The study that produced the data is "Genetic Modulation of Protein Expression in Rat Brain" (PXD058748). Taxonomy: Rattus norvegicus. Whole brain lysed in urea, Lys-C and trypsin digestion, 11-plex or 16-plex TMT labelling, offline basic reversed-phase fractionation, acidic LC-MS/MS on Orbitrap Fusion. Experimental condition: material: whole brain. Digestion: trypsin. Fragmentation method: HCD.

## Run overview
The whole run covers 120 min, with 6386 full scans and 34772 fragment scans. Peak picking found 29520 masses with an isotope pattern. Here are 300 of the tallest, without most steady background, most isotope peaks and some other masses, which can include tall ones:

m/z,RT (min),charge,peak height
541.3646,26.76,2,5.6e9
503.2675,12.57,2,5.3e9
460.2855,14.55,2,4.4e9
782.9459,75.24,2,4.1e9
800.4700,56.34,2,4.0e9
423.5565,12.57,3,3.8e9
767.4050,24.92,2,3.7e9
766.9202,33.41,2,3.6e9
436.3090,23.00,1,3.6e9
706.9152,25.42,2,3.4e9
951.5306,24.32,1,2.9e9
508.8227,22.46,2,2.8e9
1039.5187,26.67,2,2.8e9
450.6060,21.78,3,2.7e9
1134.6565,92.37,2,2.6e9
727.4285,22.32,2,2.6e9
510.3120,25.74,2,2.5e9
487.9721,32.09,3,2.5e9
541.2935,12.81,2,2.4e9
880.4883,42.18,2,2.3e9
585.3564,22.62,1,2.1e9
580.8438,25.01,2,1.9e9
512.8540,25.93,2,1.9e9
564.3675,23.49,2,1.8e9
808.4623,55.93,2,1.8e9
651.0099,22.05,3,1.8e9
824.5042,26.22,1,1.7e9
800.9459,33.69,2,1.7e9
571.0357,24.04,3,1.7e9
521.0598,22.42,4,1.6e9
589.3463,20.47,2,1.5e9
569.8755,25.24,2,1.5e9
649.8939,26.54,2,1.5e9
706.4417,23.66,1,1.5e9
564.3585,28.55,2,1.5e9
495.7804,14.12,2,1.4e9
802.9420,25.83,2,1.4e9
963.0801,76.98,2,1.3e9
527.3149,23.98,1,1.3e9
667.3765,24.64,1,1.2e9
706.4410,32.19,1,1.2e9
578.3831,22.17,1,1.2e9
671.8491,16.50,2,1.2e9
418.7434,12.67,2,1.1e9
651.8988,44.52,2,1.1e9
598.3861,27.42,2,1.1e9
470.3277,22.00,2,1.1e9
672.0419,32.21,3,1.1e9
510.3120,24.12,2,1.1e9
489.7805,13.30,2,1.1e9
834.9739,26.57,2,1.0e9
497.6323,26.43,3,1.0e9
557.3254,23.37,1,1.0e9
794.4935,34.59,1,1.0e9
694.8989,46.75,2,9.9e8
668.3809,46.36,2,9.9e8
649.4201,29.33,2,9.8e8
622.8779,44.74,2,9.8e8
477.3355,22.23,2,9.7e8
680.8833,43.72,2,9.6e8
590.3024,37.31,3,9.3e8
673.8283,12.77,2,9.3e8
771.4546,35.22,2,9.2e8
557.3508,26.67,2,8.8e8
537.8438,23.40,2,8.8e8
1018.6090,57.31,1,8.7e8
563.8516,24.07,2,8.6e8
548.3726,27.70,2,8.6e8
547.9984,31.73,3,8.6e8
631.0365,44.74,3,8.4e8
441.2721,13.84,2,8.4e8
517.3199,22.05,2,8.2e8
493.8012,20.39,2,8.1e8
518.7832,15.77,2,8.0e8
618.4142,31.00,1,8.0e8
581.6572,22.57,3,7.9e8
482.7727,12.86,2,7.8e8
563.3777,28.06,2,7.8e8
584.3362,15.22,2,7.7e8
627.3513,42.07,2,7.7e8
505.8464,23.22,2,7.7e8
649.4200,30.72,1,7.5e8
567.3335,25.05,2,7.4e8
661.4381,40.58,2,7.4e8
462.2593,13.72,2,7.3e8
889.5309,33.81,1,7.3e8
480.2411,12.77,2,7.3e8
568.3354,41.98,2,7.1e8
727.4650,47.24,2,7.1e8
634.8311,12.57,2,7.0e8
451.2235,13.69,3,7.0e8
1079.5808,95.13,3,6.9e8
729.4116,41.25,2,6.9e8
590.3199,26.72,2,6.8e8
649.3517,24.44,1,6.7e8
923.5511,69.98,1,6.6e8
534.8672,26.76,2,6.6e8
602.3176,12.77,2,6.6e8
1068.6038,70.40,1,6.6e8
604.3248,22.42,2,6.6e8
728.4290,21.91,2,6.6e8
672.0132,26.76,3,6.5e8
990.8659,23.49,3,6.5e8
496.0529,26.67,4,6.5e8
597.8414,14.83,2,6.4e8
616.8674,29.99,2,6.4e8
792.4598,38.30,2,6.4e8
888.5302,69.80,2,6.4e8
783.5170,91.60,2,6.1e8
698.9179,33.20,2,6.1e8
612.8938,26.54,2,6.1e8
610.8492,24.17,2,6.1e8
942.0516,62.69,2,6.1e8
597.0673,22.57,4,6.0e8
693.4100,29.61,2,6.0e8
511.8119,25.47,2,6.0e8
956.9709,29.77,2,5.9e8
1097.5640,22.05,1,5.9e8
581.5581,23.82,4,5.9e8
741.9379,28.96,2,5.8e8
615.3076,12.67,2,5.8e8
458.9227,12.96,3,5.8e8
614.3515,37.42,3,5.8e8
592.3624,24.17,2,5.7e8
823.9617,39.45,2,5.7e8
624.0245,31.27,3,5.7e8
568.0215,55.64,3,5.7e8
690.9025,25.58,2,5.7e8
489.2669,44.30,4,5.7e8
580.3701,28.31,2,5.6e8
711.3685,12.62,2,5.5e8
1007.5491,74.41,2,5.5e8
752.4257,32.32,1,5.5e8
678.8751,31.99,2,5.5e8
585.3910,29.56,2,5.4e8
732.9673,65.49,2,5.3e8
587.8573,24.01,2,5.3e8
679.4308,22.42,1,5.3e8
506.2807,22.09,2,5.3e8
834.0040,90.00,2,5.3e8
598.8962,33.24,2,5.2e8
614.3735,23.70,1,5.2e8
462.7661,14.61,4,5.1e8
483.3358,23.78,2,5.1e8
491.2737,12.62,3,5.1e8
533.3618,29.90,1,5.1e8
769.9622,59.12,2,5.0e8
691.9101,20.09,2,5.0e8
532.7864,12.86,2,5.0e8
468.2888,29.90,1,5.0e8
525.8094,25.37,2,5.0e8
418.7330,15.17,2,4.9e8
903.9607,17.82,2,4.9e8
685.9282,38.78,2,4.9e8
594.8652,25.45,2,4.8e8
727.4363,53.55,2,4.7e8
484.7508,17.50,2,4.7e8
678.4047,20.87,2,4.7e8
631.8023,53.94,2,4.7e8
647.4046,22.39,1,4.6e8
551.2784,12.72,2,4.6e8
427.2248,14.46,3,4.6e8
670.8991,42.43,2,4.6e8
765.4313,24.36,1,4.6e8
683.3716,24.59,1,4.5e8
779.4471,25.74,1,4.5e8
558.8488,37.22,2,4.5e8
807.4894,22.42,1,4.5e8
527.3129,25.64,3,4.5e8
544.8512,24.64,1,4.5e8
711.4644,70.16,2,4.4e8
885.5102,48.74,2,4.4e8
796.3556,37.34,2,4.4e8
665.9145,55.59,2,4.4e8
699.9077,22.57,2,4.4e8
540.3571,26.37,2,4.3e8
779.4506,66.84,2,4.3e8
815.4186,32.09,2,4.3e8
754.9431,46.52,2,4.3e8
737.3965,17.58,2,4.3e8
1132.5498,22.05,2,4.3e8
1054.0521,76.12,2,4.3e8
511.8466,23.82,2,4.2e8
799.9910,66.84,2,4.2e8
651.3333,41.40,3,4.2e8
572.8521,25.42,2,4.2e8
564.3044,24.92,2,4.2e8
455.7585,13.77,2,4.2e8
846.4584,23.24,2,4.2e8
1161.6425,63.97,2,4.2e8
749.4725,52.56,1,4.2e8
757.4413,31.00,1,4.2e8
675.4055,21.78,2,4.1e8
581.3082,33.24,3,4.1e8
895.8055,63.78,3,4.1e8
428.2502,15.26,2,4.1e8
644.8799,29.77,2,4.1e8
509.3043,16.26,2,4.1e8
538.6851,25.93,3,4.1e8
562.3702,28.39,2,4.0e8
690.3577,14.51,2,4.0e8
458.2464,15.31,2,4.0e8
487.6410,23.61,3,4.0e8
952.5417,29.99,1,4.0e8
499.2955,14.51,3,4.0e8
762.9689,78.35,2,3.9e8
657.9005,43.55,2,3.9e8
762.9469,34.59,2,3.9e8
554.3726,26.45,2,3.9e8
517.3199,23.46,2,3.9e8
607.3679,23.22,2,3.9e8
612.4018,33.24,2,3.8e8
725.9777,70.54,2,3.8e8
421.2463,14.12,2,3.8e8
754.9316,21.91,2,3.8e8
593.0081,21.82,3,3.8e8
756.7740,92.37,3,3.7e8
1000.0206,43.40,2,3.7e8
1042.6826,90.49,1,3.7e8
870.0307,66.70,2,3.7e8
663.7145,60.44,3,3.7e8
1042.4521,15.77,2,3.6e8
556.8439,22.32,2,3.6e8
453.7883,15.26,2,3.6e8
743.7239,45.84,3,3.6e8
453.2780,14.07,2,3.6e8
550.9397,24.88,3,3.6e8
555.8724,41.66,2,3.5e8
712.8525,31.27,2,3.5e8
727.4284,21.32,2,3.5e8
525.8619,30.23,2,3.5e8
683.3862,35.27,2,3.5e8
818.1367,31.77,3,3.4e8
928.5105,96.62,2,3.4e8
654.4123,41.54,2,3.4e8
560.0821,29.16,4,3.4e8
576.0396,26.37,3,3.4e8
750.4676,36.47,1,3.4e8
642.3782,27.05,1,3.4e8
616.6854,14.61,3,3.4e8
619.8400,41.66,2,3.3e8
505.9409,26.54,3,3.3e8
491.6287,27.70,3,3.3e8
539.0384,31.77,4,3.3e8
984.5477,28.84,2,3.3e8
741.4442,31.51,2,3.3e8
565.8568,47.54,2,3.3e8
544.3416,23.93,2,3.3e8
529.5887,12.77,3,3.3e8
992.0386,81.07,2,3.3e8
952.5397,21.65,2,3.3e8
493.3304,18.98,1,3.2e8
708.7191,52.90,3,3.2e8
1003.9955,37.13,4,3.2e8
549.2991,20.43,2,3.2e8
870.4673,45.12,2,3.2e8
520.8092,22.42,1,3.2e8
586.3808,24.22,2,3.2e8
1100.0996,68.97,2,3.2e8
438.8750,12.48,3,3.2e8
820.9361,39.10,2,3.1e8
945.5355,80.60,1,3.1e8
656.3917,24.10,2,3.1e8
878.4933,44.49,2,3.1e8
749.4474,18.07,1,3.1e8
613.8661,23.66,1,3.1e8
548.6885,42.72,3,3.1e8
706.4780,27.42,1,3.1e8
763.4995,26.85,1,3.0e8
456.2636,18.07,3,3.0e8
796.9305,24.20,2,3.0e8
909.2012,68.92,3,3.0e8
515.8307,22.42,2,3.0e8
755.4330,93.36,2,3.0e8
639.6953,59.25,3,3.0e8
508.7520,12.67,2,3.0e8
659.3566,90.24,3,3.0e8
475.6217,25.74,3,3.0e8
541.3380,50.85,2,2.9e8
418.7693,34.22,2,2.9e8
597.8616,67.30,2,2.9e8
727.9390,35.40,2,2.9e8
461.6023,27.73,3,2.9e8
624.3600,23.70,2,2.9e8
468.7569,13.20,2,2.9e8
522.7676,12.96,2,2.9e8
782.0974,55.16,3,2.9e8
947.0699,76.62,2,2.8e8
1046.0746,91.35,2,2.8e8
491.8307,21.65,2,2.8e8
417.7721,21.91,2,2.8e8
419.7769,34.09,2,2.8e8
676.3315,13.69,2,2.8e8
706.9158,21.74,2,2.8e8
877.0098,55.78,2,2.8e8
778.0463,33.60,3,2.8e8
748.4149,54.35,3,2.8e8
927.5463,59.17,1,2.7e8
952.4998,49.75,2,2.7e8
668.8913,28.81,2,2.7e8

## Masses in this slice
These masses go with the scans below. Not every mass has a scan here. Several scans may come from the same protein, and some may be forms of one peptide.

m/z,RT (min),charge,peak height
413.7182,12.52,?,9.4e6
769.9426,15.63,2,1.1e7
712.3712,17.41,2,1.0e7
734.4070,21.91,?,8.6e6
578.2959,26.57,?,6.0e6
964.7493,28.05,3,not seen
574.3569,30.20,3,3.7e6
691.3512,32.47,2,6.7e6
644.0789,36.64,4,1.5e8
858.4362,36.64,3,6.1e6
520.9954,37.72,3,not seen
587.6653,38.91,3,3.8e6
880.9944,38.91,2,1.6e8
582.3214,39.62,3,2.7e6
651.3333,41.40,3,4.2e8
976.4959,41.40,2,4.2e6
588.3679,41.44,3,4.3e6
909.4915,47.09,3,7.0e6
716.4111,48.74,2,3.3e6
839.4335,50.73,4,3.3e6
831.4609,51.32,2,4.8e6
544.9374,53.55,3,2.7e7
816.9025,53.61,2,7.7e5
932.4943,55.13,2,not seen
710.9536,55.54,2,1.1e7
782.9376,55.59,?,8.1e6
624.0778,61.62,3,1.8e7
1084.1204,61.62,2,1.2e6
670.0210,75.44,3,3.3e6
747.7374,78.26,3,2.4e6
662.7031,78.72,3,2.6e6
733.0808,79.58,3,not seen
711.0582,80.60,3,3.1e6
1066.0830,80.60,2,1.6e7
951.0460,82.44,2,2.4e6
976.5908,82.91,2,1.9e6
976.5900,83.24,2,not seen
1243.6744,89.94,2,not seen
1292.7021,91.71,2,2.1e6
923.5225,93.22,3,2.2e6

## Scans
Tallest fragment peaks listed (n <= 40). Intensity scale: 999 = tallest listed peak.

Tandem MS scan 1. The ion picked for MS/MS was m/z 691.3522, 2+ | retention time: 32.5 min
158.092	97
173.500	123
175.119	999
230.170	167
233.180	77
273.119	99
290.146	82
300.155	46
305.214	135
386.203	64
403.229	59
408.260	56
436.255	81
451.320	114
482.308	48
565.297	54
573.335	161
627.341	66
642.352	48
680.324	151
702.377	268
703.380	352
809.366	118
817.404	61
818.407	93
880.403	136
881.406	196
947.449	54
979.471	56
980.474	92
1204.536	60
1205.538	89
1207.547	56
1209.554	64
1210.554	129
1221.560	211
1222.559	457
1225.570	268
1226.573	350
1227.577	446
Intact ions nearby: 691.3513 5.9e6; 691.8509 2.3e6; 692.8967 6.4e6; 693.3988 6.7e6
Explained peaks:
175.119: y1 +R
290.146: y2 +D
403.229: y3 +L
573.335: y5 +AV
702.377: y6 +E
817.404: y7 +D
436.255: b1 +[TMTpro]-M
565.297: b2 +E
680.324: b3 +D
809.366: b4 +E
880.403: b5 +A
979.471: b6 +V
158.092: y1-NH3
273.119: y2-NH3
386.203: y3-NH3
408.260: a1
300.155: internal-EAV
305.214: tag ion
First choice: [TMTpro]-MEDEAVLDR
Confidence: secure, 99%

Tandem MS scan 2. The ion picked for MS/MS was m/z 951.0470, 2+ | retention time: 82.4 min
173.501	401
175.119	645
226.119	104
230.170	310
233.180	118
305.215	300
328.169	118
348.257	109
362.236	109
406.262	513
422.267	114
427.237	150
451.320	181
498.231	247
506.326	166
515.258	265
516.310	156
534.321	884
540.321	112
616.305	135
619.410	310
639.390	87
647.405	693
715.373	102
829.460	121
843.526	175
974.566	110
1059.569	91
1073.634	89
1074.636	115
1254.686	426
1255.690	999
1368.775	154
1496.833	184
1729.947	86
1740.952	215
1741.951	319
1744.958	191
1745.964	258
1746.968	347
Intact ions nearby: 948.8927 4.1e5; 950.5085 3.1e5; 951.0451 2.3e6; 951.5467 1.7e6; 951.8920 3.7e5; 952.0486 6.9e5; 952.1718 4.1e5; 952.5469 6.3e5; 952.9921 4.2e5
Explained peaks:
175.119: y1 +R
515.258: y4 +PQD
616.305: y5 +T
715.373: y6 +V
1254.686: y11
406.262: b1 +[TMTpro]-T
534.321: b2 +Q
647.405: b3 +L
843.526: b5 +PV
974.566: b6 +M
1073.634: b7 +V
498.231: y4-NH3
516.310: b2-H2O
506.326: a2
619.410: a3
226.119: internal-PQ
328.169: internal-PVM
427.237: internal-PVMV
540.321: internal-PVMVI
639.390: internal-PVMVIV
305.215: tag ion
1074.636: b7 M+1
First choice: [TMTpro]-TQLPVMVIVTPQDR
Confidence: secure, 99%

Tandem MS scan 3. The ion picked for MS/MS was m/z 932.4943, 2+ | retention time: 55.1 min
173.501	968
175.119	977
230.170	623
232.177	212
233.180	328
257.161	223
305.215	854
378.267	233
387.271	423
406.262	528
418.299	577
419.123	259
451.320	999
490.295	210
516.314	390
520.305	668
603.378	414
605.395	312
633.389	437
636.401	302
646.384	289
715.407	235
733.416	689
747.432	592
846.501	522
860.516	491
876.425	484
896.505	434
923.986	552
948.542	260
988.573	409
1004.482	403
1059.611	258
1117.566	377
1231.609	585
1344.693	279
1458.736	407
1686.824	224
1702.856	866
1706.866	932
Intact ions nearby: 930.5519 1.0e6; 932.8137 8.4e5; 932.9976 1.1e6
Explained peaks:
175.119: y1 +R
387.271: y3 +LV
516.314: y4 +E
876.425: y7 +AC[Carbamidomethyl]E
1004.482: y8 +Q
1117.566: y9 +L
1231.609: y10 +N
1344.693: y11 +I
1458.736: y12 +N
406.262: b1 +[TMTpro]-T
520.305: b2 +N
633.389: b3 +I
747.432: b4 +N
860.516: b5 +L
988.573: b6 +Q
1059.611: b7 +A
257.161: y2-NH3
378.267: a1
605.395: a3
923.986: p-NH3++
419.123: internal-C[Carbamidomethyl]EE
305.215: tag ion
First choice: [TMTpro]-TNINLQAC[Carbamidomethyl]EELVR
Confidence: probable, 90%

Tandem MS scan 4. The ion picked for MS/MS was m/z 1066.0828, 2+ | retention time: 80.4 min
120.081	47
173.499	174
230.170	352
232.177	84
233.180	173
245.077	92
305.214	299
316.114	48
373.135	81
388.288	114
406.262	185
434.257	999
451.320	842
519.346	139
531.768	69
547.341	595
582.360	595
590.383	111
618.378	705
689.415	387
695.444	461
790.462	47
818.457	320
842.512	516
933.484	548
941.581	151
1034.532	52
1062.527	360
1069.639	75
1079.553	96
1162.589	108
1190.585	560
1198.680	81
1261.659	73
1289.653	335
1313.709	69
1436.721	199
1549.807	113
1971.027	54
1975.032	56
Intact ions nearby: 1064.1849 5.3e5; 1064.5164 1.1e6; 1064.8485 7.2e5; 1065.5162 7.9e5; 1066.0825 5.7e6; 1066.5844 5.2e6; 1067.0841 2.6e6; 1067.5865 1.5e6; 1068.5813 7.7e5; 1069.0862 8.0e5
Explained peaks:
451.320: y1 +K[TMTpro]
582.360: y2 +M
695.444: y3 +L
842.512: y4 +F
941.581: y5 +V
1069.639: y6 +Q
1198.680: y7 +E
1313.709: y8 +D
434.257: b1 +[TMTpro]-E
547.341: b2 +L
618.378: b3 +A
689.415: b4 +A
818.457: b5 +E
933.484: b6 +D
1062.527: b7 +E
1190.585: b8 +Q
1289.653: b9 +V
1436.721: b10 +F
1549.807: b11 +L
406.262: a1
519.346: a2
590.383: a3
790.462: a5
1034.532: a7
1162.589: a8
1261.659: a9
245.077: internal-ED
316.114: internal-AED
373.135: internal-DEQ
120.081: imm(F)
305.214: tag ion
First choice: [TMTpro]-ELAAEDEQVFLMK[TMTpro]
Confidence: secure, 99%

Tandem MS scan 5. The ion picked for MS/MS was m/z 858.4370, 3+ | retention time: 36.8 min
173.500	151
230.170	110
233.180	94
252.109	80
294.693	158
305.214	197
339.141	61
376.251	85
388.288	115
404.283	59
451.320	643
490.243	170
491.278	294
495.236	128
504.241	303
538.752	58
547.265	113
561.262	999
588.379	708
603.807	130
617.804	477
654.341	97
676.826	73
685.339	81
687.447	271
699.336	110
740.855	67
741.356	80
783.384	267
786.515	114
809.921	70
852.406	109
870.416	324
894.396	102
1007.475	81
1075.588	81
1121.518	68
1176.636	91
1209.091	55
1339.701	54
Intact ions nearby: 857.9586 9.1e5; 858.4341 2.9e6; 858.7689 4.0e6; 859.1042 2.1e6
Explained peaks:
451.320: y1 +K[TMTpro]
588.379: y2 +H
294.693: y2++
687.447: y3 +V
786.515: y4 +V
1075.588: y6 +C[Carbamidomethyl]E
1176.636: y7 +T
1339.701: y8 +Y
376.251: b1 +[TMTpro]-A
491.278: b2 +D
654.341: b3 +Y
783.384: b4 +E
870.416: b5 +S
1007.475: b6 +H
504.241: b6++
1121.518: b7 +N
561.262: b7++
617.804: b8++ +L
699.336: b9++ +Y
894.396: b12++ +TC[Carbamidomethyl]E
852.406: b5-H2O
495.236: b6-H2O++
740.855: b10-H2O++
252.109: internal-HN
339.141: internal-SHN
305.214: tag ion
741.356: b10-H2O++ M+1
First choice: [TMTpro]-ADYESHNLYTC[Carbamidomethyl]EVVHK[TMTpro]
Confidence: secure, 99%

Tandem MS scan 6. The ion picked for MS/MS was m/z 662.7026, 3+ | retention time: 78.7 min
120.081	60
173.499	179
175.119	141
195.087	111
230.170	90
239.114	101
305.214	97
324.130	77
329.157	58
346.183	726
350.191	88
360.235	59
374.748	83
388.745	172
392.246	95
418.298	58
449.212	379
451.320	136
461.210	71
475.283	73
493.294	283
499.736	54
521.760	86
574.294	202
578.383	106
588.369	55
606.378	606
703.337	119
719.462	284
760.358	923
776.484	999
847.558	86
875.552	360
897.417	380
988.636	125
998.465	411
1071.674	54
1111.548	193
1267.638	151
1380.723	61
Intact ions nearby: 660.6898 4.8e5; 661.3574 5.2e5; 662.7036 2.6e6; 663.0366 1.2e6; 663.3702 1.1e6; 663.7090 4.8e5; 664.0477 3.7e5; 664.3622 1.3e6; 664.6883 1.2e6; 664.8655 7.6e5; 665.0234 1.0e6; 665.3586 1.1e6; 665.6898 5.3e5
Explained peaks:
175.119: y1 +R
346.183: y3 +NG
461.210: y4 +D
574.294: y5 +L
703.337: y6 +E
760.358: y7 +G
897.417: y8 +H
449.212: y8++
998.465: y9 +T
499.736: y9++
1111.548: y10 +L
1267.638: y12 +GV
1380.723: y13 +L
392.246: b1 +[TMTpro]-S
493.294: b2 +T
606.378: b3 +L
719.462: b4 +L
776.484: b5 +G
875.552: b6 +V
988.636: b7 +L
329.157: y3-NH3
475.283: b2-H2O
588.369: b3-H2O
1071.674: b8-H2O
578.383: a3
847.558: a6
195.087: internal-HG
239.114: internal-TH
324.130: internal-HGE
305.214: tag ion
First choice: [TMTpro]-STLLGVLTHGELDNGR
Confidence: secure, 99%

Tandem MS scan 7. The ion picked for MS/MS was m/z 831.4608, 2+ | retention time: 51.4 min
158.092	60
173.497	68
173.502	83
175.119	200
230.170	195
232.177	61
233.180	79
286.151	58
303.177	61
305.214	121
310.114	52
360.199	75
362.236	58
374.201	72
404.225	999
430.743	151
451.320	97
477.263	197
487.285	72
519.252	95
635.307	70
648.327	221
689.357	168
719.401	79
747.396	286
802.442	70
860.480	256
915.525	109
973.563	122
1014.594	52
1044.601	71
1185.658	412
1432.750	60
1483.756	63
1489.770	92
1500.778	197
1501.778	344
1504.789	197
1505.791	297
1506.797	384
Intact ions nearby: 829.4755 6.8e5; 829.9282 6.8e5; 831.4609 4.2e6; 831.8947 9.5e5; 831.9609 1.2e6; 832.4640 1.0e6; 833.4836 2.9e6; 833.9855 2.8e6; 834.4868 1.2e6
Explained peaks:
175.119: y1 +R
303.177: y3 +AG
404.225: y4 +T
519.252: y5 +D
689.357: y7 +AV
802.442: y8 +I
915.525: y9 +L
1014.594: y10 +V
1185.658: y12 +GN
362.236: b1 +[TMTpro]-G
477.263: b2 +D
648.327: b4 +GN
747.396: b5 +V
860.480: b6 +L
973.563: b7 +I
1044.601: b8 +A
158.092: y1-NH3
286.151: y3-NH3
719.401: a5
305.214: tag ion
First choice: [TMTpro]-GDGNVLIAVDTAGR
Confidence: secure, 99%

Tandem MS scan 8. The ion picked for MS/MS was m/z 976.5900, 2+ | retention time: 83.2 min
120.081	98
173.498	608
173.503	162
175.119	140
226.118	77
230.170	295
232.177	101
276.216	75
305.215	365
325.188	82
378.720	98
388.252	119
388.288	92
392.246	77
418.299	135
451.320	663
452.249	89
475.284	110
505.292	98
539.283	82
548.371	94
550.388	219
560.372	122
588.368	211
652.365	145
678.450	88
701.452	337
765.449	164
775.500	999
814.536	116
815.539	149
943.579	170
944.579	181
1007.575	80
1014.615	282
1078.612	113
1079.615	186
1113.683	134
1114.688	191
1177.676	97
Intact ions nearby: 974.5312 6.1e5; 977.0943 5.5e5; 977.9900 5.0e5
Explained peaks:
451.320: y1 +K[TMTpro]
550.388: y2 +V
678.450: y3 +Q
775.500: y4 +P
452.249: b1 +[TMTpro]-M[Oxidation]
539.283: b2 +S
652.365: b3 +L
765.449: b4 +I
1007.575: b6 +LE
1078.612: b7 +A
1177.676: b8 +V
475.284: b2-CH4SO
588.368: b3-CH4SO
701.452: b4-CH4SO
814.536: b5-CH4SO
943.579: b6-CH4SO
1014.615: b7-CH4SO
1113.683: b8-CH4SO
325.188: internal-VPQ
305.215: tag ion
944.579: b6-CH4SO M+1
First choice: [TMTpro]-M[Oxidation]SLILEAVPQVK[TMTpro]
Confidence: secure, 99%

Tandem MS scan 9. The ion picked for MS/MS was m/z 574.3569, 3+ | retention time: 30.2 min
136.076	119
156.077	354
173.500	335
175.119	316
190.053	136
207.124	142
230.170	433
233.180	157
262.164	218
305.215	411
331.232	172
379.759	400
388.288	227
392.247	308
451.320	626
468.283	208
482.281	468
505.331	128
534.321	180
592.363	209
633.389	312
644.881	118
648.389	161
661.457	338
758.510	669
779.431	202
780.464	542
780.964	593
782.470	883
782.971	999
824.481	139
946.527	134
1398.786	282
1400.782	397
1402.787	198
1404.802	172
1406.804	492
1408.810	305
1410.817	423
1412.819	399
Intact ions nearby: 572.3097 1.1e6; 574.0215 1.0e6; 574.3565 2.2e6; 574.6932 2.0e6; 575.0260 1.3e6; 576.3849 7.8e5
Explained peaks:
451.320: y1 +K[TMTpro]
661.457: y3 +PL
331.232: y3++
758.510: y4 +P
379.759: y4++
392.247: b1 +[TMTpro]-S
505.331: b2 +I
592.363: b3 +S
482.281: b7++
946.527: b7-NH3
305.215: tag ion
First choice: [TMTpro]-SISASGRPPLK[TMTpro]
Confidence: secure, 99%

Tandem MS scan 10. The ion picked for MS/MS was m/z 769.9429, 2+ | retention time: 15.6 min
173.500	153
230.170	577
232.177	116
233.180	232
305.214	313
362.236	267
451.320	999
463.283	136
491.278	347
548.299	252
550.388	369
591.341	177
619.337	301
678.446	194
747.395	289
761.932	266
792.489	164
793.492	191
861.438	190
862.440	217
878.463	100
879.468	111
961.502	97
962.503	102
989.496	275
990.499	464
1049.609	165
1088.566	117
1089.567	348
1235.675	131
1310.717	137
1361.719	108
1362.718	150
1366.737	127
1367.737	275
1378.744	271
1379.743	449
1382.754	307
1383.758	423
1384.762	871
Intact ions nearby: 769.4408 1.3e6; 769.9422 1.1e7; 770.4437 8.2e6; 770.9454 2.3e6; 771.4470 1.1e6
Explained peaks:
451.320: y1 +K[TMTpro]
550.388: y2 +V
678.446: y3 +Q
792.489: y4 +N
362.236: b1 +[TMTpro]-G
491.278: b2 +E
548.299: b3 +G
619.337: b4 +A
747.395: b5 +Q
861.438: b6 +N
989.496: b7 +Q
1088.566: b8 +V
463.283: a2
591.341: a4
961.502: a7
305.214: tag ion
962.503: a7 M+1
First choice: [TMTpro]-GEGAQNQVK[TMTpro]
Confidence: secure, 99%

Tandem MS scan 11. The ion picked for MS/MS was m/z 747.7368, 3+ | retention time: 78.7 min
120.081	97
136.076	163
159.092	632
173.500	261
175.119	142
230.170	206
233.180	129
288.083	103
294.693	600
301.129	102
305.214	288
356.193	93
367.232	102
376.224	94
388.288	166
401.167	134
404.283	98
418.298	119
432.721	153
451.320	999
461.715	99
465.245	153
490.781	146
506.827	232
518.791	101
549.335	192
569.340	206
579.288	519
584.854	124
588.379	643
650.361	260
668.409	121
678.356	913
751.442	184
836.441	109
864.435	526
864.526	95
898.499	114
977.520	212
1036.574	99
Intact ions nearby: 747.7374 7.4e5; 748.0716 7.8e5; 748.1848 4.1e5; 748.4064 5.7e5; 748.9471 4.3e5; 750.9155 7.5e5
Explained peaks:
451.320: y1 +K[TMTpro]
588.379: y2 +H
294.693: y2++
751.442: y3 +Y
376.224: y3++
864.526: y4 +L
1036.574: y6 +GD
518.791: y6++
465.245: b1 +[TMTpro]-C[Carbamidomethyl]
579.288: b2 +N
678.356: b3 +V
864.435: b4 +W
977.520: b5 +I
650.361: a3
836.441: a4
288.083: internal-DGD
301.129: internal-YH
401.167: internal-LDGD
136.076: imm(Y)
159.092: imm(W)
305.214: tag ion
First choice: [TMTpro]-C[Carbamidomethyl]NVWILDGDLYHK[TMTpro]
Confidence: secure, 99%

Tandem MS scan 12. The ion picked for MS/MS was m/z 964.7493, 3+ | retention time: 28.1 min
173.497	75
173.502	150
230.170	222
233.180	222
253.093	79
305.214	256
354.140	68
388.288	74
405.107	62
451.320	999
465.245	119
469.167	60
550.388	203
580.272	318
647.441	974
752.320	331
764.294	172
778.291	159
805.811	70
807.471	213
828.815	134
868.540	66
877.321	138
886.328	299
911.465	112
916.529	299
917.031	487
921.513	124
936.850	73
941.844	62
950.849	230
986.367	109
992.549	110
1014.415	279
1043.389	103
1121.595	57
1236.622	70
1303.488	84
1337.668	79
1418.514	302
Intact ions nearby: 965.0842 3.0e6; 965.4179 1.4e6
Explained peaks:
451.320: y1 +K[TMTpro]
550.388: y2 +V
647.441: y3 +P
807.471: y4 +C[Carbamidomethyl]
921.513: y5 +N
992.549: y6 +A
1121.595: y7 +E
1236.622: y8 +D
1337.668: y9 +T
465.245: b1 +[TMTpro]-C[Carbamidomethyl]
580.272: b2 +D
752.320: b4 +GD
1014.415: b6 +FD
1303.488: b8 +C[Carbamidomethyl]E
1418.514: b9 +D
778.291: b10++ +H
828.815: b11++ +T
886.328: b12++ +D
950.849: b13++ +E
986.367: b14++ +A
1043.389: b15++ +N
877.321: b12-H2O++
941.844: b13-H2O++
253.093: internal-DH
354.140: internal-DHT
405.107: internal-DC[Carbamidomethyl]E
469.167: internal-DHTD
305.214: tag ion
First choice: [TMTpro]-C[Carbamidomethyl]DGDFDC[Carbamidomethyl]EDHTDEANC[Carbamidomethyl]PVK[TMTpro]
Confidence: secure, 99%

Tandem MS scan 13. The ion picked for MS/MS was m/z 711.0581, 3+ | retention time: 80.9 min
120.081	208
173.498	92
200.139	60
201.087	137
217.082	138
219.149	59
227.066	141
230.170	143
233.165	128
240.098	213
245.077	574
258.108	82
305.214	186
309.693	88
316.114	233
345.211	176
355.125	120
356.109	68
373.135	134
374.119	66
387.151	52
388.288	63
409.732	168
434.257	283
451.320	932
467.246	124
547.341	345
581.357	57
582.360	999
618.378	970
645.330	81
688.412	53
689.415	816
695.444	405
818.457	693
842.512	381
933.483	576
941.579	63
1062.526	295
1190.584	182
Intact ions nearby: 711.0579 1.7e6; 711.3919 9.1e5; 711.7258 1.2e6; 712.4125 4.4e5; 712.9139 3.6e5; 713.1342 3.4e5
Same neutral mass as scan 4, in a different charge state and at about the same time. Shared peaks include scan 4's b6, b7, b8, y1, y2, y3, y4 and y5.
Explained peaks:
451.320: y1 +K[TMTpro]
582.360: y2 +M
695.444: y3 +L
842.512: y4 +F
941.579: y5 +V
434.257: b1 +[TMTpro]-E
547.341: b2 +L
618.378: b3 +A
689.415: b4 +A
818.457: b5 +E
933.483: b6 +D
1062.526: b7 +E
1190.584: b8 +Q
201.087: internal-AE
217.082: internal-ED-CO
227.066: internal-ED-H2O
240.098: internal-EQ-H2O
245.077: internal-ED
258.108: internal-EQ
316.114: internal-AED
355.125: internal-DEQ-H2O
356.109: internal-EDE-H2O
373.135: internal-DEQ
374.119: internal-EDE
387.151: internal-AAED
120.081: imm(F)
305.214: tag ion
First choice: [TMTpro]-ELAAEDEQVFLMK[TMTpro]
Confidence: secure, 99%

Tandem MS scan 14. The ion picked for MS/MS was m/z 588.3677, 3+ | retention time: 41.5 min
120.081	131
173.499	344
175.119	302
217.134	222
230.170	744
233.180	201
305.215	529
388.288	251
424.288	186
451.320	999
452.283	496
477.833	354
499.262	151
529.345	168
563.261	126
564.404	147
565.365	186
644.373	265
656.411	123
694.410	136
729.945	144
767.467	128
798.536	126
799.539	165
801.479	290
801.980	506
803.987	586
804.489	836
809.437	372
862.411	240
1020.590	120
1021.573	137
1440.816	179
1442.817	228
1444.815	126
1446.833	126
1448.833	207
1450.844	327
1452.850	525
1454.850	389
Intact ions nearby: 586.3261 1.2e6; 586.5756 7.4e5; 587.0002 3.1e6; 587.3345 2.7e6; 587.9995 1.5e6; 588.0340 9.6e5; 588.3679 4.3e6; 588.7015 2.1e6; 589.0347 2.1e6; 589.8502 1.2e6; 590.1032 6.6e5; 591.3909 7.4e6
Explained peaks:
451.320: y1 +K[TMTpro]
477.833: y3++ +AK[TMTpro]
656.411: y6++ +IED
452.283: b1 +[TMTpro]-F
565.365: b2 +I
694.410: b3 +E
809.437: b4 +D
424.288: a1
120.081: imm(F)
305.215: tag ion
First choice: [TMTpro]-FIEDAK[TMTpro]K[TMTpro]
Confidence: favoured, 75%

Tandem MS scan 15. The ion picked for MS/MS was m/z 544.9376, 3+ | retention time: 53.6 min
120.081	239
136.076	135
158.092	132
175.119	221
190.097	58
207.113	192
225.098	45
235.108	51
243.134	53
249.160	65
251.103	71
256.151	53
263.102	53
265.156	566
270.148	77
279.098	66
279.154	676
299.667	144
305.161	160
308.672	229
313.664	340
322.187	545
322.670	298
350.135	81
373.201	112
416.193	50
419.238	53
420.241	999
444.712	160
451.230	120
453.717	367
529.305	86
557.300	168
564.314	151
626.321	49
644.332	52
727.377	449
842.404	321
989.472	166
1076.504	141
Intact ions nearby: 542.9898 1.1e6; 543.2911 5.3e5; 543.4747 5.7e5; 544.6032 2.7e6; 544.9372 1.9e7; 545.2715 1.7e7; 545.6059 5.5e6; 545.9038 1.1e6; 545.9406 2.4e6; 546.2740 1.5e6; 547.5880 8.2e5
Explained peaks:
175.119: y1 +R
322.187: y2 +F
451.230: y3 +E
564.314: y4 +L
727.377: y5 +Y
842.404: y6 +D
989.472: y7 +F
1076.504: y8 +S
420.241: b1 +[TMTpro]-D
557.300: b2 +H
279.154: b2++
644.332: b3 +S
322.670: b3++
453.717: b5++ +FD
158.092: y1-NH3
305.161: y2-NH3
270.148: b2-H2O++
626.321: b3-H2O
313.664: b3-H2O++
444.712: b5-H2O++
529.305: a2
207.113: internal-SF-CO
225.098: internal-HS
235.108: internal-SF
243.134: internal-LE
251.103: internal-DY-CO
263.102: internal-FD
279.098: internal-DY
350.135: internal-SFD
120.081: imm(F)
136.076: imm(Y)
First choice: [TMTpro]-DHSFDYLEFR
Confidence: secure, 99%

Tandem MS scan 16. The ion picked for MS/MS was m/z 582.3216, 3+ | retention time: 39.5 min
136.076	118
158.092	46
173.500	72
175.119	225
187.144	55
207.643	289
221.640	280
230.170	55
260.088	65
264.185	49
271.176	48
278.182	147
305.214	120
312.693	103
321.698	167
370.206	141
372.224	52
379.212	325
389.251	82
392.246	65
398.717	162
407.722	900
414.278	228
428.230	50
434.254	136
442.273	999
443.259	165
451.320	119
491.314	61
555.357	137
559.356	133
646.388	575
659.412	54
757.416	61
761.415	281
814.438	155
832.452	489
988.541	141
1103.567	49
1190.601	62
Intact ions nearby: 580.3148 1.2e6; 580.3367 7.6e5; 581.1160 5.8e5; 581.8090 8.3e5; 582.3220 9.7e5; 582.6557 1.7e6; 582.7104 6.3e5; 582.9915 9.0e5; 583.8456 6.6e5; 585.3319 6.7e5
Explained peaks:
175.119: y1 +R
389.251: y3 +TL
559.356: y5 +GL
646.388: y6 +S
761.415: y7 +D
832.452: y8 +A
988.541: y10 +GV
1103.567: y11 +D
1190.601: y12 +S
442.273: b1 +[TMTpro]-H
221.640: b1++
555.357: b2 +L
278.182: b2++
321.698: b3++ +S
757.416: b4 +D
379.212: b4++
814.438: b5 +G
407.722: b5++
158.092: y1-NH3
271.176: y2-NH3
372.224: y3-NH3
312.693: b3-H2O++
370.206: b4-H2O++
398.717: b5-H2O++
414.278: a1
260.088: internal-SDG
305.214: tag ion
First choice: [TMTpro]-HLSDGVADSGLTLR
Confidence: secure, 99%

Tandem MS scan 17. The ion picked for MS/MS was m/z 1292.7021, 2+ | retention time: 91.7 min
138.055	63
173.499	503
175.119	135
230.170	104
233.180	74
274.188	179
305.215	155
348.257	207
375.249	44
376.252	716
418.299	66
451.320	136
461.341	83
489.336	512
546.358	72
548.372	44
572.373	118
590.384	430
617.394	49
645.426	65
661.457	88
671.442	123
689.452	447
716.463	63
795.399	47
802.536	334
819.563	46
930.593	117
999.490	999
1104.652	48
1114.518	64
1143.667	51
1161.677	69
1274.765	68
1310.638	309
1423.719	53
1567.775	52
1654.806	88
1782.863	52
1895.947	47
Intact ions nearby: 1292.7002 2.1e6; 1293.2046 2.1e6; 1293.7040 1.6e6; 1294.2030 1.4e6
Explained peaks:
175.119: y1 +R
274.188: y2 +V
795.399: y6
999.490: y8 +GF
1114.518: y9 +D
1310.638: y11 +PV
1423.719: y12 +L
1567.775: y14 +SG
1654.806: y15 +S
1782.863: y16 +Q
1895.947: y17 +L
376.252: b1 +[TMTpro]-A
489.336: b2 +I
590.384: b3 +T
689.452: b4 +V
802.536: b5 +L
930.593: b6 +Q
1104.652: b8 +SS
1161.677: b9 +G
1274.765: b10 +L
572.373: b3-H2O
671.442: b4-H2O
1143.667: b9-H2O
348.257: a1
461.341: a2
661.457: a4
305.215: tag ion
First choice: [TMTpro]-AITVLQSSGLPVDGFYTQEVR
Confidence: secure, 99%

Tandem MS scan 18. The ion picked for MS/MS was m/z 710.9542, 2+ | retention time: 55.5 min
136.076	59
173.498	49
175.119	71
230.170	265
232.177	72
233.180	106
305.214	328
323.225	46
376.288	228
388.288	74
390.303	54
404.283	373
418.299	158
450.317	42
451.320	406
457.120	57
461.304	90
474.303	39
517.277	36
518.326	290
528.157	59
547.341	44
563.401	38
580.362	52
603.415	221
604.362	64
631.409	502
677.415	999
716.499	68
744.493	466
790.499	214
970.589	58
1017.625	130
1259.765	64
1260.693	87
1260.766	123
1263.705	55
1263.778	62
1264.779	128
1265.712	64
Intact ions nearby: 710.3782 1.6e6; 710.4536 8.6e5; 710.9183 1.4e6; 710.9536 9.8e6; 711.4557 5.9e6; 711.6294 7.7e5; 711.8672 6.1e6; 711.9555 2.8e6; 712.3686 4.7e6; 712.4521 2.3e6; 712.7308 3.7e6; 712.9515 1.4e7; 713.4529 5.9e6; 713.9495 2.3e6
Explained peaks:
451.320: y1 +K[TMTpro]
580.362: y2 +E
677.415: y3 +P
790.499: y4 +L
1017.625: y7 +GGI
404.283: b1 +[TMTpro]-V
461.304: b2 +G
518.326: b3 +G
631.409: b4 +I
744.493: b5 +L
970.589: b7 +PE
376.288: a1
603.415: a4
716.499: a5
305.214: tag ion
First choice: [TMTpro]-VGGILPEK[TMTpro]
Confidence: secure, 99%

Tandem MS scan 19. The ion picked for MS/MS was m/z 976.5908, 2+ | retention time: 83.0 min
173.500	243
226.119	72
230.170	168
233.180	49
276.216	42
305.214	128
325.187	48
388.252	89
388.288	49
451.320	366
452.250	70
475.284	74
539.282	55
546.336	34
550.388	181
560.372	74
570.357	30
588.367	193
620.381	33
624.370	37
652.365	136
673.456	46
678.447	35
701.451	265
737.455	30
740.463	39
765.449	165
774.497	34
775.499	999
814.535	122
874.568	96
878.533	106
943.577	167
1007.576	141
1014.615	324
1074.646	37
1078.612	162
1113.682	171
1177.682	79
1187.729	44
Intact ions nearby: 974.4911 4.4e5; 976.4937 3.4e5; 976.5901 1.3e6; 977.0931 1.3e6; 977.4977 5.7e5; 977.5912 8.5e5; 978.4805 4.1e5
The same precursor as scan 8 and at about the same time. Shared peaks include scan 8's b4, b6, b7, b8, y1, y2, y3 and y4.
Explained peaks:
451.320: y1 +K[TMTpro]
550.388: y2 +V
678.447: y3 +Q
775.499: y4 +P
874.568: y5 +V
1074.646: y7 +EA
1187.729: y8 +L
452.250: b1 +[TMTpro]-M[Oxidation]
539.282: b2 +S
652.365: b3 +L
765.449: b4 +I
878.533: b5 +L
1007.576: b6 +E
1078.612: b7 +A
1177.682: b8 +V
475.284: b2-CH4SO
588.367: b3-CH4SO
701.451: b4-CH4SO
814.535: b5-CH4SO
943.577: b6-CH4SO
1014.615: b7-CH4SO
1113.682: b8-CH4SO
624.370: a3
737.455: a4
226.119: internal-PQ
325.187: internal-VPQ
305.214: tag ion
First choice: [TMTpro]-M[Oxidation]SLILEAVPQVK[TMTpro]
Confidence: secure, 99%

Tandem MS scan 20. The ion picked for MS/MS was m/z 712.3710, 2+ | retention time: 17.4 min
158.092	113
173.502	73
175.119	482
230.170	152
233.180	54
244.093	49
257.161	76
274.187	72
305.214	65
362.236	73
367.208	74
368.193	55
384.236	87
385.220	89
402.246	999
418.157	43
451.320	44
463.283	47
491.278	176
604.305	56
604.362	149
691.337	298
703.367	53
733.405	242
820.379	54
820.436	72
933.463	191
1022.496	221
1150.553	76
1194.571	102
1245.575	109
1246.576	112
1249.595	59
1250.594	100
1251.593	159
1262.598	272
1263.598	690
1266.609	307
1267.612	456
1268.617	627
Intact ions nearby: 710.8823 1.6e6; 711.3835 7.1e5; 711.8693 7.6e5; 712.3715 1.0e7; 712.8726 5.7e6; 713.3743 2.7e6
Explained peaks:
175.119: y1 +R
274.187: y2 +V
402.246: y3 +Q
604.305: y5 +SD
691.337: y6 +S
820.379: y7 +E
933.463: y8 +L
362.236: b1 +[TMTpro]-G
491.278: b2 +E
604.362: b3 +L
733.405: b4 +E
820.436: b5 +S
1022.496: b7 +SD
1150.553: b8 +Q
158.092: y1-NH3
257.161: y2-NH3
384.236: y3-H2O
385.220: y3-NH3
463.283: a2
703.367: p-H2O++
244.093: internal-DQ
418.157: internal-SSDQ
305.214: tag ion
First choice: [TMTpro]-GELESSDQVR
Confidence: secure, 99%

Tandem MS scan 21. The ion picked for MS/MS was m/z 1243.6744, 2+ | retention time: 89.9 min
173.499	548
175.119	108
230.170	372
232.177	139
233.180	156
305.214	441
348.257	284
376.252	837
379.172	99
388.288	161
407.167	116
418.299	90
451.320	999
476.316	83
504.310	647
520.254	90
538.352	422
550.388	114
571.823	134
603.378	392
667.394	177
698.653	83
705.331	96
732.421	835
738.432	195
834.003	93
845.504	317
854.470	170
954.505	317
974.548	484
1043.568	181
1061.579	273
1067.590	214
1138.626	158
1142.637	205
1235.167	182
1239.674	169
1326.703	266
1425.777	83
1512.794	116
Explained peaks:
451.320: y1 +K[TMTpro]
538.352: y2 +S
667.394: y3 +E
738.432: y4 +A
954.505: y6 +SE
1067.590: y7 +L
1138.626: y8 +A
1239.674: y9 +T
1326.703: y10 +S
1425.777: y11 +V
1512.794: y12 +S
376.252: b1 +[TMTpro]-A
504.310: b2 +Q
603.378: b3 +V
732.421: b4 +E
845.504: b5 +L
974.548: b6 +E
1061.579: b7 +S
1043.568: b7-H2O
1142.637: b8-H2O
348.257: a1
476.316: a2
1235.167: p-NH3++
305.214: tag ion
First choice: [TMTpro]-AQVELESVSTALSEAESK[TMTpro]
Confidence: secure, 99%

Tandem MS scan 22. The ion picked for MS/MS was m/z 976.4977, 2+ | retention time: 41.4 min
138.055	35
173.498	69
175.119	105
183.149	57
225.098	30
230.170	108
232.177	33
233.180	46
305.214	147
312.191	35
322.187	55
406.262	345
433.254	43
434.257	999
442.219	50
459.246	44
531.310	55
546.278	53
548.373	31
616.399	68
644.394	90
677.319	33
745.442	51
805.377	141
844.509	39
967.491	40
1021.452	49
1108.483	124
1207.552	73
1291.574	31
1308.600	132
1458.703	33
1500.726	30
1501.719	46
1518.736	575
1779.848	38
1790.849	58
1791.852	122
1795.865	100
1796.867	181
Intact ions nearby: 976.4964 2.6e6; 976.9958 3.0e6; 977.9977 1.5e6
Explained peaks:
175.119: y1 +R
322.187: y2 +F
459.246: y3 +H
546.278: y4 +S
677.319: y5 +M
805.377: y6 +Q
1021.452: y8 +SE
1108.483: y9 +S
1207.552: y10 +V
1308.600: y11 +T
1518.736: y13 +PI
434.257: b1 +[TMTpro]-E
531.310: b2 +P
644.394: b3 +I
745.442: b4 +T
844.509: b5 +V
442.219: y3-NH3
1291.574: y11-NH3
1500.726: y13-H2O
1501.719: y13-NH3
406.262: a1
616.399: a3
967.491: p-H2O++
225.098: internal-SH
312.191: internal-PIT
305.214: tag ion
First choice: [TMTpro]-EPITVSSEQMSHFR
Confidence: secure, 99%

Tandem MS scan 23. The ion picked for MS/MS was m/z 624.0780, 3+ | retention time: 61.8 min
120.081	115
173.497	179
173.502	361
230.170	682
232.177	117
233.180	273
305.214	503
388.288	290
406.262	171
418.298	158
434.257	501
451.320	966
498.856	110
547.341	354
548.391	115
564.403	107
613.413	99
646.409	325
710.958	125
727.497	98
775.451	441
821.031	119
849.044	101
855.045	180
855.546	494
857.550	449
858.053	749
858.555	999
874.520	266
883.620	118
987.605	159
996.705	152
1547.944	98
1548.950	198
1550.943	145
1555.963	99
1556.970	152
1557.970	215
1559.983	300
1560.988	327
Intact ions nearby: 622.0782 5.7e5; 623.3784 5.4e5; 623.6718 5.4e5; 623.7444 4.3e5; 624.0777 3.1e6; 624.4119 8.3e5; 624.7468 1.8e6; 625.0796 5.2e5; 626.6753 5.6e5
Explained peaks:
451.320: y1 +K[TMTpro]
883.620: y2 +K[TMTpro]
996.705: y3 +I
498.856: y3++
548.391: y4++ +V
434.257: b1 +[TMTpro]-E
547.341: b2 +L
646.409: b3 +V
775.451: b4 +E
874.520: b5 +V
987.605: b6 +I
406.262: a1
305.214: tag ion
First choice: [TMTpro]-ELVEVIK[TMTpro]K[TMTpro]
Confidence: secure, 99%

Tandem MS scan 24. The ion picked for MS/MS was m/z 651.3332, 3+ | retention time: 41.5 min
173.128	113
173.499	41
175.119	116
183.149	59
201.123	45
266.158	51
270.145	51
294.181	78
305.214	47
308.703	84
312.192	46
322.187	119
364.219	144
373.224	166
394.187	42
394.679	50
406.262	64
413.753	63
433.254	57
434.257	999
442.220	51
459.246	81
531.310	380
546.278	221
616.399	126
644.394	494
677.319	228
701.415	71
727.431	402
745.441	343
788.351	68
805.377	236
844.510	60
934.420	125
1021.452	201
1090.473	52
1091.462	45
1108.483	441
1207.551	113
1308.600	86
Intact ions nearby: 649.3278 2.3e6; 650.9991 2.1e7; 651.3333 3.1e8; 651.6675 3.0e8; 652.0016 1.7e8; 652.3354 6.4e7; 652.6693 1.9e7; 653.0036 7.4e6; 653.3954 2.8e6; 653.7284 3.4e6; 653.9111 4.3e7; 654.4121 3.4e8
The same neutral mass as scan 22, in a different charge state and at about the same time. Recurring here: scan 22's y3, y4, y5, y6, y8, y9, y10 and y11.
Explained peaks:
175.119: y1 +R
322.187: y2 +F
459.246: y3 +H
546.278: y4 +S
677.319: y5 +M
805.377: y6 +Q
934.420: y7 +E
1021.452: y8 +S
1108.483: y9 +S
1207.551: y10 +V
1308.600: y11 +T
434.257: b1 +[TMTpro]-E
531.310: b2 +P
644.394: b3 +I
745.441: b4 +T
844.510: b5 +V
442.220: y3-NH3
788.351: y6-NH3
394.187: y6-H2O++
394.679: y6-NH3++
1090.473: y9-H2O
1091.462: y9-NH3
727.431: b4-H2O
406.262: a1
616.399: a3
173.128: internal-TV-CO
201.123: internal-TV
294.181: internal-PIT-H2O
312.192: internal-PIT
305.214: tag ion
First choice: [TMTpro]-EPITVSSEQMSHFR
Confidence: secure, 99%

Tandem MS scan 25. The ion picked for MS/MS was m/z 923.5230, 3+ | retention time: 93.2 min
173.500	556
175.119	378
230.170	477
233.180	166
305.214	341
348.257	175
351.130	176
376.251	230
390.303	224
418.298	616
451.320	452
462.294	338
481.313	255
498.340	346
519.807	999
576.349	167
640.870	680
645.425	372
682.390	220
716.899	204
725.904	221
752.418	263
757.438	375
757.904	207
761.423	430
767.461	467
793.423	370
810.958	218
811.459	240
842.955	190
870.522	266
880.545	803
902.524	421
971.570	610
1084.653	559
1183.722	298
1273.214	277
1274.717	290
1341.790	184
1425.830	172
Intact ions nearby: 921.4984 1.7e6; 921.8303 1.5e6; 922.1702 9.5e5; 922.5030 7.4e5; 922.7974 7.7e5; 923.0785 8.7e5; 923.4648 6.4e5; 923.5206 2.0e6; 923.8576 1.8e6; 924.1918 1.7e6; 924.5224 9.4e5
Explained peaks:
175.119: y1 +R
498.340: y4 +PIL
757.438: y6 +MQ
870.522: y7 +I
971.570: y8 +T
1084.653: y9 +I
1183.722: y10 +V
1341.790: y12 +SA
376.251: b1 +[TMTpro]-A
462.294: b3++ +K[TMTpro]D
519.807: b4++ +D
576.349: b5++ +L
640.870: b6++ +E
757.904: b8++ +M[Oxidation]S
793.423: b9++ +A
842.955: b10++ +V
481.313: y4-NH3
348.257: a1
305.214: tag ion
First choice: [TMTpro]-AK[TMTpro]DDLEM[Oxidation]SAVITIMQPILR
Confidence: secure, 99%

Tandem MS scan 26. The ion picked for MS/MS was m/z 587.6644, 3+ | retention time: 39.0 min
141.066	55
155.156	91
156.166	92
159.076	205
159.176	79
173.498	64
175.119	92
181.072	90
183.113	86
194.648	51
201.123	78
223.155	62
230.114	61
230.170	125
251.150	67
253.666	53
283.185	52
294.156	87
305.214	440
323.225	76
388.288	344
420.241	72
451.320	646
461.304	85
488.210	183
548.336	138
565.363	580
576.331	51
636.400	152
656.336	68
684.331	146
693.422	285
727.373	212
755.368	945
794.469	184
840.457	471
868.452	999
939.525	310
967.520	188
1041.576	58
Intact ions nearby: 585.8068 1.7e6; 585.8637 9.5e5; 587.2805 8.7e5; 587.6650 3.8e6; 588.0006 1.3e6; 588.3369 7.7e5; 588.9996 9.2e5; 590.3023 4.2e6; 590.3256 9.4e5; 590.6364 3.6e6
Explained peaks:
451.320: y1 +K[TMTpro]
565.363: y2 +N
283.185: y2++
636.400: y3 +A
693.422: y4 +G
794.469: y5 +T
488.210: b4
684.331: b6 +PV
755.368: b7 +A
868.452: b8 +L
967.520: b9 +V
548.336: y2-NH3
656.336: a6
727.373: a7
840.457: a8
939.525: a9
141.066: internal-TG-H2O
159.076: internal-TG
183.113: internal-VT-H2O
201.123: internal-VT
230.114: internal-TGA
305.214: tag ion
First choice: [Acetyl]-SSDRPVALVTGANK[TMTpro]
Confidence: secure, 99%

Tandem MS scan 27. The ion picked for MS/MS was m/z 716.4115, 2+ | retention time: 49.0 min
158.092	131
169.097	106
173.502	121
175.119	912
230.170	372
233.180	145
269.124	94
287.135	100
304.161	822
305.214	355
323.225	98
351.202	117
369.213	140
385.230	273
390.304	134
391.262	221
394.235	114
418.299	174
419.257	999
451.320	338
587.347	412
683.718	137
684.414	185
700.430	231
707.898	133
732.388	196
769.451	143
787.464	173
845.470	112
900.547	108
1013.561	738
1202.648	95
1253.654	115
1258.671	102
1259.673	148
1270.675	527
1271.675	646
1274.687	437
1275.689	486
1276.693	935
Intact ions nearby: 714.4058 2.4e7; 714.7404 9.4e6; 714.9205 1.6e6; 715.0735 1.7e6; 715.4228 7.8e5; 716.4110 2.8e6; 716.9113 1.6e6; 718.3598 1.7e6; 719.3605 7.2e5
Explained peaks:
175.119: y1 +R
304.161: y2 +E
732.388: y6
845.470: y7 +I
1013.561: y9 +PA
419.257: b1 +[TMTpro]-N
587.347: b3 +PA
700.430: b4 +I
787.464: b5 +S
900.547: b6 +L
158.092: y1-NH3
287.135: y2-NH3
769.451: b5-H2O
391.262: a1
707.898: p-NH3++
169.097: internal-PA
369.213: internal-PAIS
305.214: tag ion
First choice: [TMTpro]-NPAISLVEER
Confidence: secure, 99%

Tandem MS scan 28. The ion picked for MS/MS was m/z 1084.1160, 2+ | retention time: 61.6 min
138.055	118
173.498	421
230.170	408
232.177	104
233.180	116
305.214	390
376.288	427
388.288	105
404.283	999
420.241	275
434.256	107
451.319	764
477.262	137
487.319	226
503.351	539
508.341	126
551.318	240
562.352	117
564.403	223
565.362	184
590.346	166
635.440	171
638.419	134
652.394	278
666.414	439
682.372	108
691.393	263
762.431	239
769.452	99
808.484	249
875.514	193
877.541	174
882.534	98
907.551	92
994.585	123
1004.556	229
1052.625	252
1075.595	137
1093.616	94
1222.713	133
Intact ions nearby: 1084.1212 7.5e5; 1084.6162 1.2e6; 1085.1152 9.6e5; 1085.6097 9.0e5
Explained peaks:
451.319: y1 +K[TMTpro]
508.341: y2 +G
565.362: y3 +G
652.394: y4 +S
808.484: y6 +GV
907.551: y7 +V
994.585: y8 +S
404.283: b1 +[TMTpro]-V
551.318: b2 +M[Oxidation]
487.319: b2-CH4SO
769.452: b5-CH4SO
882.534: b6-CH4SO
376.288: a1
305.214: tag ion
First choice: [TMTpro]-VM[Oxidation]PNAIVQSVGVSGGK[TMTpro]
Confidence: probable, 90%

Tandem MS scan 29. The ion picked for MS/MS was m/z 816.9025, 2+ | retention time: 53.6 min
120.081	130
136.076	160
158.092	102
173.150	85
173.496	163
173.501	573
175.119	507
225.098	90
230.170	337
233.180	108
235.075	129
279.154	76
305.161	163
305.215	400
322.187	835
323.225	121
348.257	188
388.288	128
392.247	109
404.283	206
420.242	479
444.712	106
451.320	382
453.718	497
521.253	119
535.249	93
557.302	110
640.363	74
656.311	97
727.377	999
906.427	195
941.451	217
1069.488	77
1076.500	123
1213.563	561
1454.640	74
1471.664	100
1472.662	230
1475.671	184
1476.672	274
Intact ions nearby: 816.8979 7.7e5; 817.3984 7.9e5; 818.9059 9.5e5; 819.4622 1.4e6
Same neutral mass as scan 15, in a different charge state and at about the same time. Recurring here: that scan's b1, b2, b5++, y1, y2, y5 and y8.
Explained peaks:
175.119: y1 +R
322.187: y2 +F
727.377: y5 +YLE
1076.500: y8 +SFD
1213.563: y9 +H
420.242: b1 +[TMTpro]-D
557.302: b2 +H
906.427: b5 +SFD
453.718: b5++
1069.488: b6 +Y
535.249: b6++
656.311: b8++ +LE
158.092: y1-NH3
305.161: y2-NH3
444.712: b5-H2O++
392.247: a1
225.098: internal-HS
120.081: imm(F)
136.076: imm(Y)
305.215: tag ion
First choice: [TMTpro]-DHSFDYLEFR
Confidence: secure, 99%

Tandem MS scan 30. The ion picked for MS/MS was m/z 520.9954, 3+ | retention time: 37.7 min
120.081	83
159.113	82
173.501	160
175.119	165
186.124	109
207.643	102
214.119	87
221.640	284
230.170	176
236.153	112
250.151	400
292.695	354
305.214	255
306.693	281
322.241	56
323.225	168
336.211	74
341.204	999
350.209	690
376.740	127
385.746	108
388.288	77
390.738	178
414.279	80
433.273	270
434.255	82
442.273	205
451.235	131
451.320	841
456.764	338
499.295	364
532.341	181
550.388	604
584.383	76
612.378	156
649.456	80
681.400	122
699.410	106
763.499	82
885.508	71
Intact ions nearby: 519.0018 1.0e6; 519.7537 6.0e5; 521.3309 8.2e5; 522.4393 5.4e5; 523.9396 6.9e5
Explained peaks:
451.320: y1 +K[TMTpro]
550.388: y2 +V
649.456: y3 +V
763.499: y4 +N
442.273: b1 +[TMTpro]-H
221.640: b1++
499.295: b2 +G
250.151: b2++
612.378: b3 +L
306.693: b3++
699.410: b4 +S
350.209: b4++
456.764: b6++ +VN
681.400: b4-H2O
341.204: b4-H2O++
390.738: b5-H2O++
414.279: a1
584.383: a3
186.124: internal-VN-CO
214.119: internal-VN
305.214: tag ion
First choice: [TMTpro]-HGLSVNVVK[TMTpro]
Confidence: secure, 99%

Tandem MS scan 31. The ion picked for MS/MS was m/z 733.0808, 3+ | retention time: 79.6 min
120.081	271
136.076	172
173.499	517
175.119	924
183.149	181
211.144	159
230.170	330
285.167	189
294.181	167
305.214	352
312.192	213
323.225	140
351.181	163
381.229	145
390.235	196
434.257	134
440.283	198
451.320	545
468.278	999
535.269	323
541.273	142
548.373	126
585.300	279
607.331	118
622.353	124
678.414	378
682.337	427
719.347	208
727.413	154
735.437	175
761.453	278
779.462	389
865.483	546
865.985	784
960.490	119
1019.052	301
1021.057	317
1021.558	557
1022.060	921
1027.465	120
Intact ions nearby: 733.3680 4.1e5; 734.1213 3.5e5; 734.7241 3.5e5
Explained peaks:
175.119: y1 +R
607.331: y4 +EFR
865.483: y14++
468.278: b1 +[TMTpro]-Y
678.414: b3 +PL
779.462: b4 +T
719.347: y5-NH3
960.490: y7-NH3
761.453: b4-H2O
440.283: a1
294.181: internal-PLT-H2O
312.192: internal-PLT
120.081: imm(F)
136.076: imm(Y)
305.214: tag ion
865.985: y14++ M+1
First choice: [TMTpro]-YPLTISQLQIEEFRR
Confidence: probable, 90%

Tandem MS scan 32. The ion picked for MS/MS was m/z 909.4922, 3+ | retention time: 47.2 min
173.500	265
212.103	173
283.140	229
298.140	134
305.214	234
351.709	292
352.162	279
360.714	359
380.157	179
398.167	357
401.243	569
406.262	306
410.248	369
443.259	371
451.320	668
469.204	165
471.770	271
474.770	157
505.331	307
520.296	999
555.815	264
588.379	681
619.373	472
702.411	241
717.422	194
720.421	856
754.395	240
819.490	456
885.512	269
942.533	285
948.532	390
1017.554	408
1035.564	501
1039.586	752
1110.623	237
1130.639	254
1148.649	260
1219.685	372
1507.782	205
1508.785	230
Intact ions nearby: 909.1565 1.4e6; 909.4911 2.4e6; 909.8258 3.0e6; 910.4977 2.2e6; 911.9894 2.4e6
Explained peaks:
451.320: y1 +K[TMTpro]
588.379: y2 +H
717.422: y3 +E
885.512: y5 +PA
443.259: y5++
942.533: y6 +G
471.770: y6++
1039.586: y7 +P
520.296: y7++
1110.623: y8 +A
555.815: y8++
1507.782: y13
754.395: y13++
406.262: b1 +[TMTpro]-T
505.331: b2 +V
619.373: b3 +N
720.421: b4 +T
819.490: b5 +V
948.532: b6 +E
1035.564: b7 +S
1148.649: b8 +L
1219.685: b9 +A
702.411: b4-H2O
1017.554: b7-H2O
1130.639: b8-H2O
212.103: internal-PGG
283.140: internal-APGG
298.140: internal-PAE
398.167: internal-PGGAD
469.204: internal-PGGADA
305.214: tag ion
1508.785: y13 M+1
First choice: [TMTpro]-TVNTVESLAPGGADAPGPAEHK[TMTpro]
Confidence: secure, 99%

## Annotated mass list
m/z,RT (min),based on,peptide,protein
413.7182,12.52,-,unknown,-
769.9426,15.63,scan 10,[TMTpro]-GEGAQNQVK[TMTpro],Rrbp1
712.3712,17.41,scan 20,[TMTpro]-GELESSDQVR,Rrbp1
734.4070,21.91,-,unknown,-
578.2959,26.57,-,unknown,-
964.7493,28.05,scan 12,[TMTpro]-C[Carbamidomethyl]DGDFDC[Carbamidomethyl]EDHTDEANC[Carbamidomethyl]PVK[TMTpro],Hspg2
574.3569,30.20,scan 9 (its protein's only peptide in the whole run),[TMTpro]-SISASGRPPLK[TMTpro],Bltp1 (rests on one peptide)
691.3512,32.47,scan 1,[TMTpro]-MEDEAVLDR,Slc4a4 (or a close relative)
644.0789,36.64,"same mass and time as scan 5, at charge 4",[TMTpro]-ADYESHNLYTC[Carbamidomethyl]EVVHK[TMTpro],LOC500183 protein (Q4KM66)
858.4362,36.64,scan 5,[TMTpro]-ADYESHNLYTC[Carbamidomethyl]EVVHK[TMTpro],LOC500183 protein (Q4KM66)
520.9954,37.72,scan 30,[TMTpro]-HGLSVNVVK[TMTpro],Wdfy3
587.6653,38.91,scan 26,[Acetyl]-SSDRPVALVTGANK[TMTpro],Cbr1
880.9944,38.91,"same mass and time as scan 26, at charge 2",[Acetyl]-SSDRPVALVTGANK[TMTpro],Cbr1
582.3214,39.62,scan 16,[TMTpro]-HLSDGVADSGLTLR,Rhot1
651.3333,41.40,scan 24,[TMTpro]-EPITVSSEQMSHFR,Ca2
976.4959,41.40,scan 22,[TMTpro]-EPITVSSEQMSHFR,Ca2
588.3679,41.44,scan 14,[TMTpro]-FIEDAK[TMTpro]K[TMTpro] (uncertain),"Cbr1, if the peptide is right"
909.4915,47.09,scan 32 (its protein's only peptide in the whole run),[TMTpro]-TVNTVESLAPGGADAPGPAEHK[TMTpro],Otud7a (rests on one peptide)
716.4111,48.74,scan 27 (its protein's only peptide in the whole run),[TMTpro]-NPAISLVEER,Chst1 (rests on one peptide)
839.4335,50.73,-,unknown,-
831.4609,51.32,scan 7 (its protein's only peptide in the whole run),[TMTpro]-GDGNVLIAVDTAGR,Cpsf2 (rests on one peptide)
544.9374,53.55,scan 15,[TMTpro]-DHSFDYLEFR,Slc4a4 (or a close relative)
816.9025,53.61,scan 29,[TMTpro]-DHSFDYLEFR,Slc4a4 (or a close relative)
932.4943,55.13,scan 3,[TMTpro]-TNINLQAC[Carbamidomethyl]EELVR,Wdfy3
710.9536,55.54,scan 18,[TMTpro]-VGGILPEK[TMTpro],Hspg2
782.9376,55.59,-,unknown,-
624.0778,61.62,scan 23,[TMTpro]-ELVEVIK[TMTpro]K[TMTpro],Itpr1
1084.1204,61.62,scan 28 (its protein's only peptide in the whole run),[TMTpro]-VM[Oxidation]PNAIVQSVGVSGGK[TMTpro],Aifm1 (rests on one peptide)
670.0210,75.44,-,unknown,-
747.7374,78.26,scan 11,[TMTpro]-C[Carbamidomethyl]NVWILDGDLYHK[TMTpro],Dncli2 (or a close relative)
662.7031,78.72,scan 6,[TMTpro]-STLLGVLTHGELDNGR,Gtpbp1
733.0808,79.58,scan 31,[TMTpro]-YPLTISQLQIEEFRR,Ca8
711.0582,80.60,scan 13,[TMTpro]-ELAAEDEQVFLMK[TMTpro],Dncli2
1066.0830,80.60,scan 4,[TMTpro]-ELAAEDEQVFLMK[TMTpro],Dncli2
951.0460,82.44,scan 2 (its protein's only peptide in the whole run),[TMTpro]-TQLPVMVIVTPQDR,Nol6 (rests on one peptide)
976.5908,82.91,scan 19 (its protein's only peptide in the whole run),[TMTpro]-M[Oxidation]SLILEAVPQVK[TMTpro],Gmpr (rests on one peptide)
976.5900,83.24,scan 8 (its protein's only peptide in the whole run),[TMTpro]-M[Oxidation]SLILEAVPQVK[TMTpro],Gmpr (rests on one peptide)
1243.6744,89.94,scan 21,[TMTpro]-AQVELESVSTALSEAESK[TMTpro],Myh14
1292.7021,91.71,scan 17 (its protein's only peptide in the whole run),[TMTpro]-AITVLQSSGLPVDGFYTQEVR,Ntpcr (rests on one peptide)
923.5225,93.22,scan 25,[TMTpro]-AK[TMTpro]DDLEM[Oxidation]SAVITIMQPILR,Itpr1

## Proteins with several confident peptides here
- Scans 1, 15 and 29: 2 peptides of Isoform 3 of Electrogenic sodium bicarbonate cotransporter 1 (Slc4a4, Q9JI66-3). These scans cover residues 1-9 and 545-554 of its 1094 residues. Each could also come from a close relative.
- Scans 3 and 30: 2 peptides of WD repeat and FYVE domain-containing protein 3 (Wdfy3, A0A8I6A7K7). These scans cover residues 245-253 and 1652-1664 of its 3525 residues.
- Scans 4, 11 and 13: 2 peptides of Dynein light intermediate chain (Dncli2, A6JXV8). These scans cover residues 104-116 and 316-328 of its 455 residues. 1 of the peptides could also come from a close relative.
- Scans 10 and 20: 2 peptides of Ribosome-binding protein 1 (Rrbp1, F1M853). These scans cover residues 231-239 and 1233-1242 of its 1453 residues.
- Scans 12 and 18: 2 peptides of Heparan sulfate proteoglycan 2 (Hspg2, F1LTJ5). These scans cover residues 360-378 and 3347-3354 of its 4408 residues.
- Scans 23 and 25: 2 peptides of Inositol 1,4,5-trisphosphate-gated calcium channel ITPR1 (Itpr1, P29994). These scans cover residues 1953-1971 and 2120-2127 of its 2750 residues.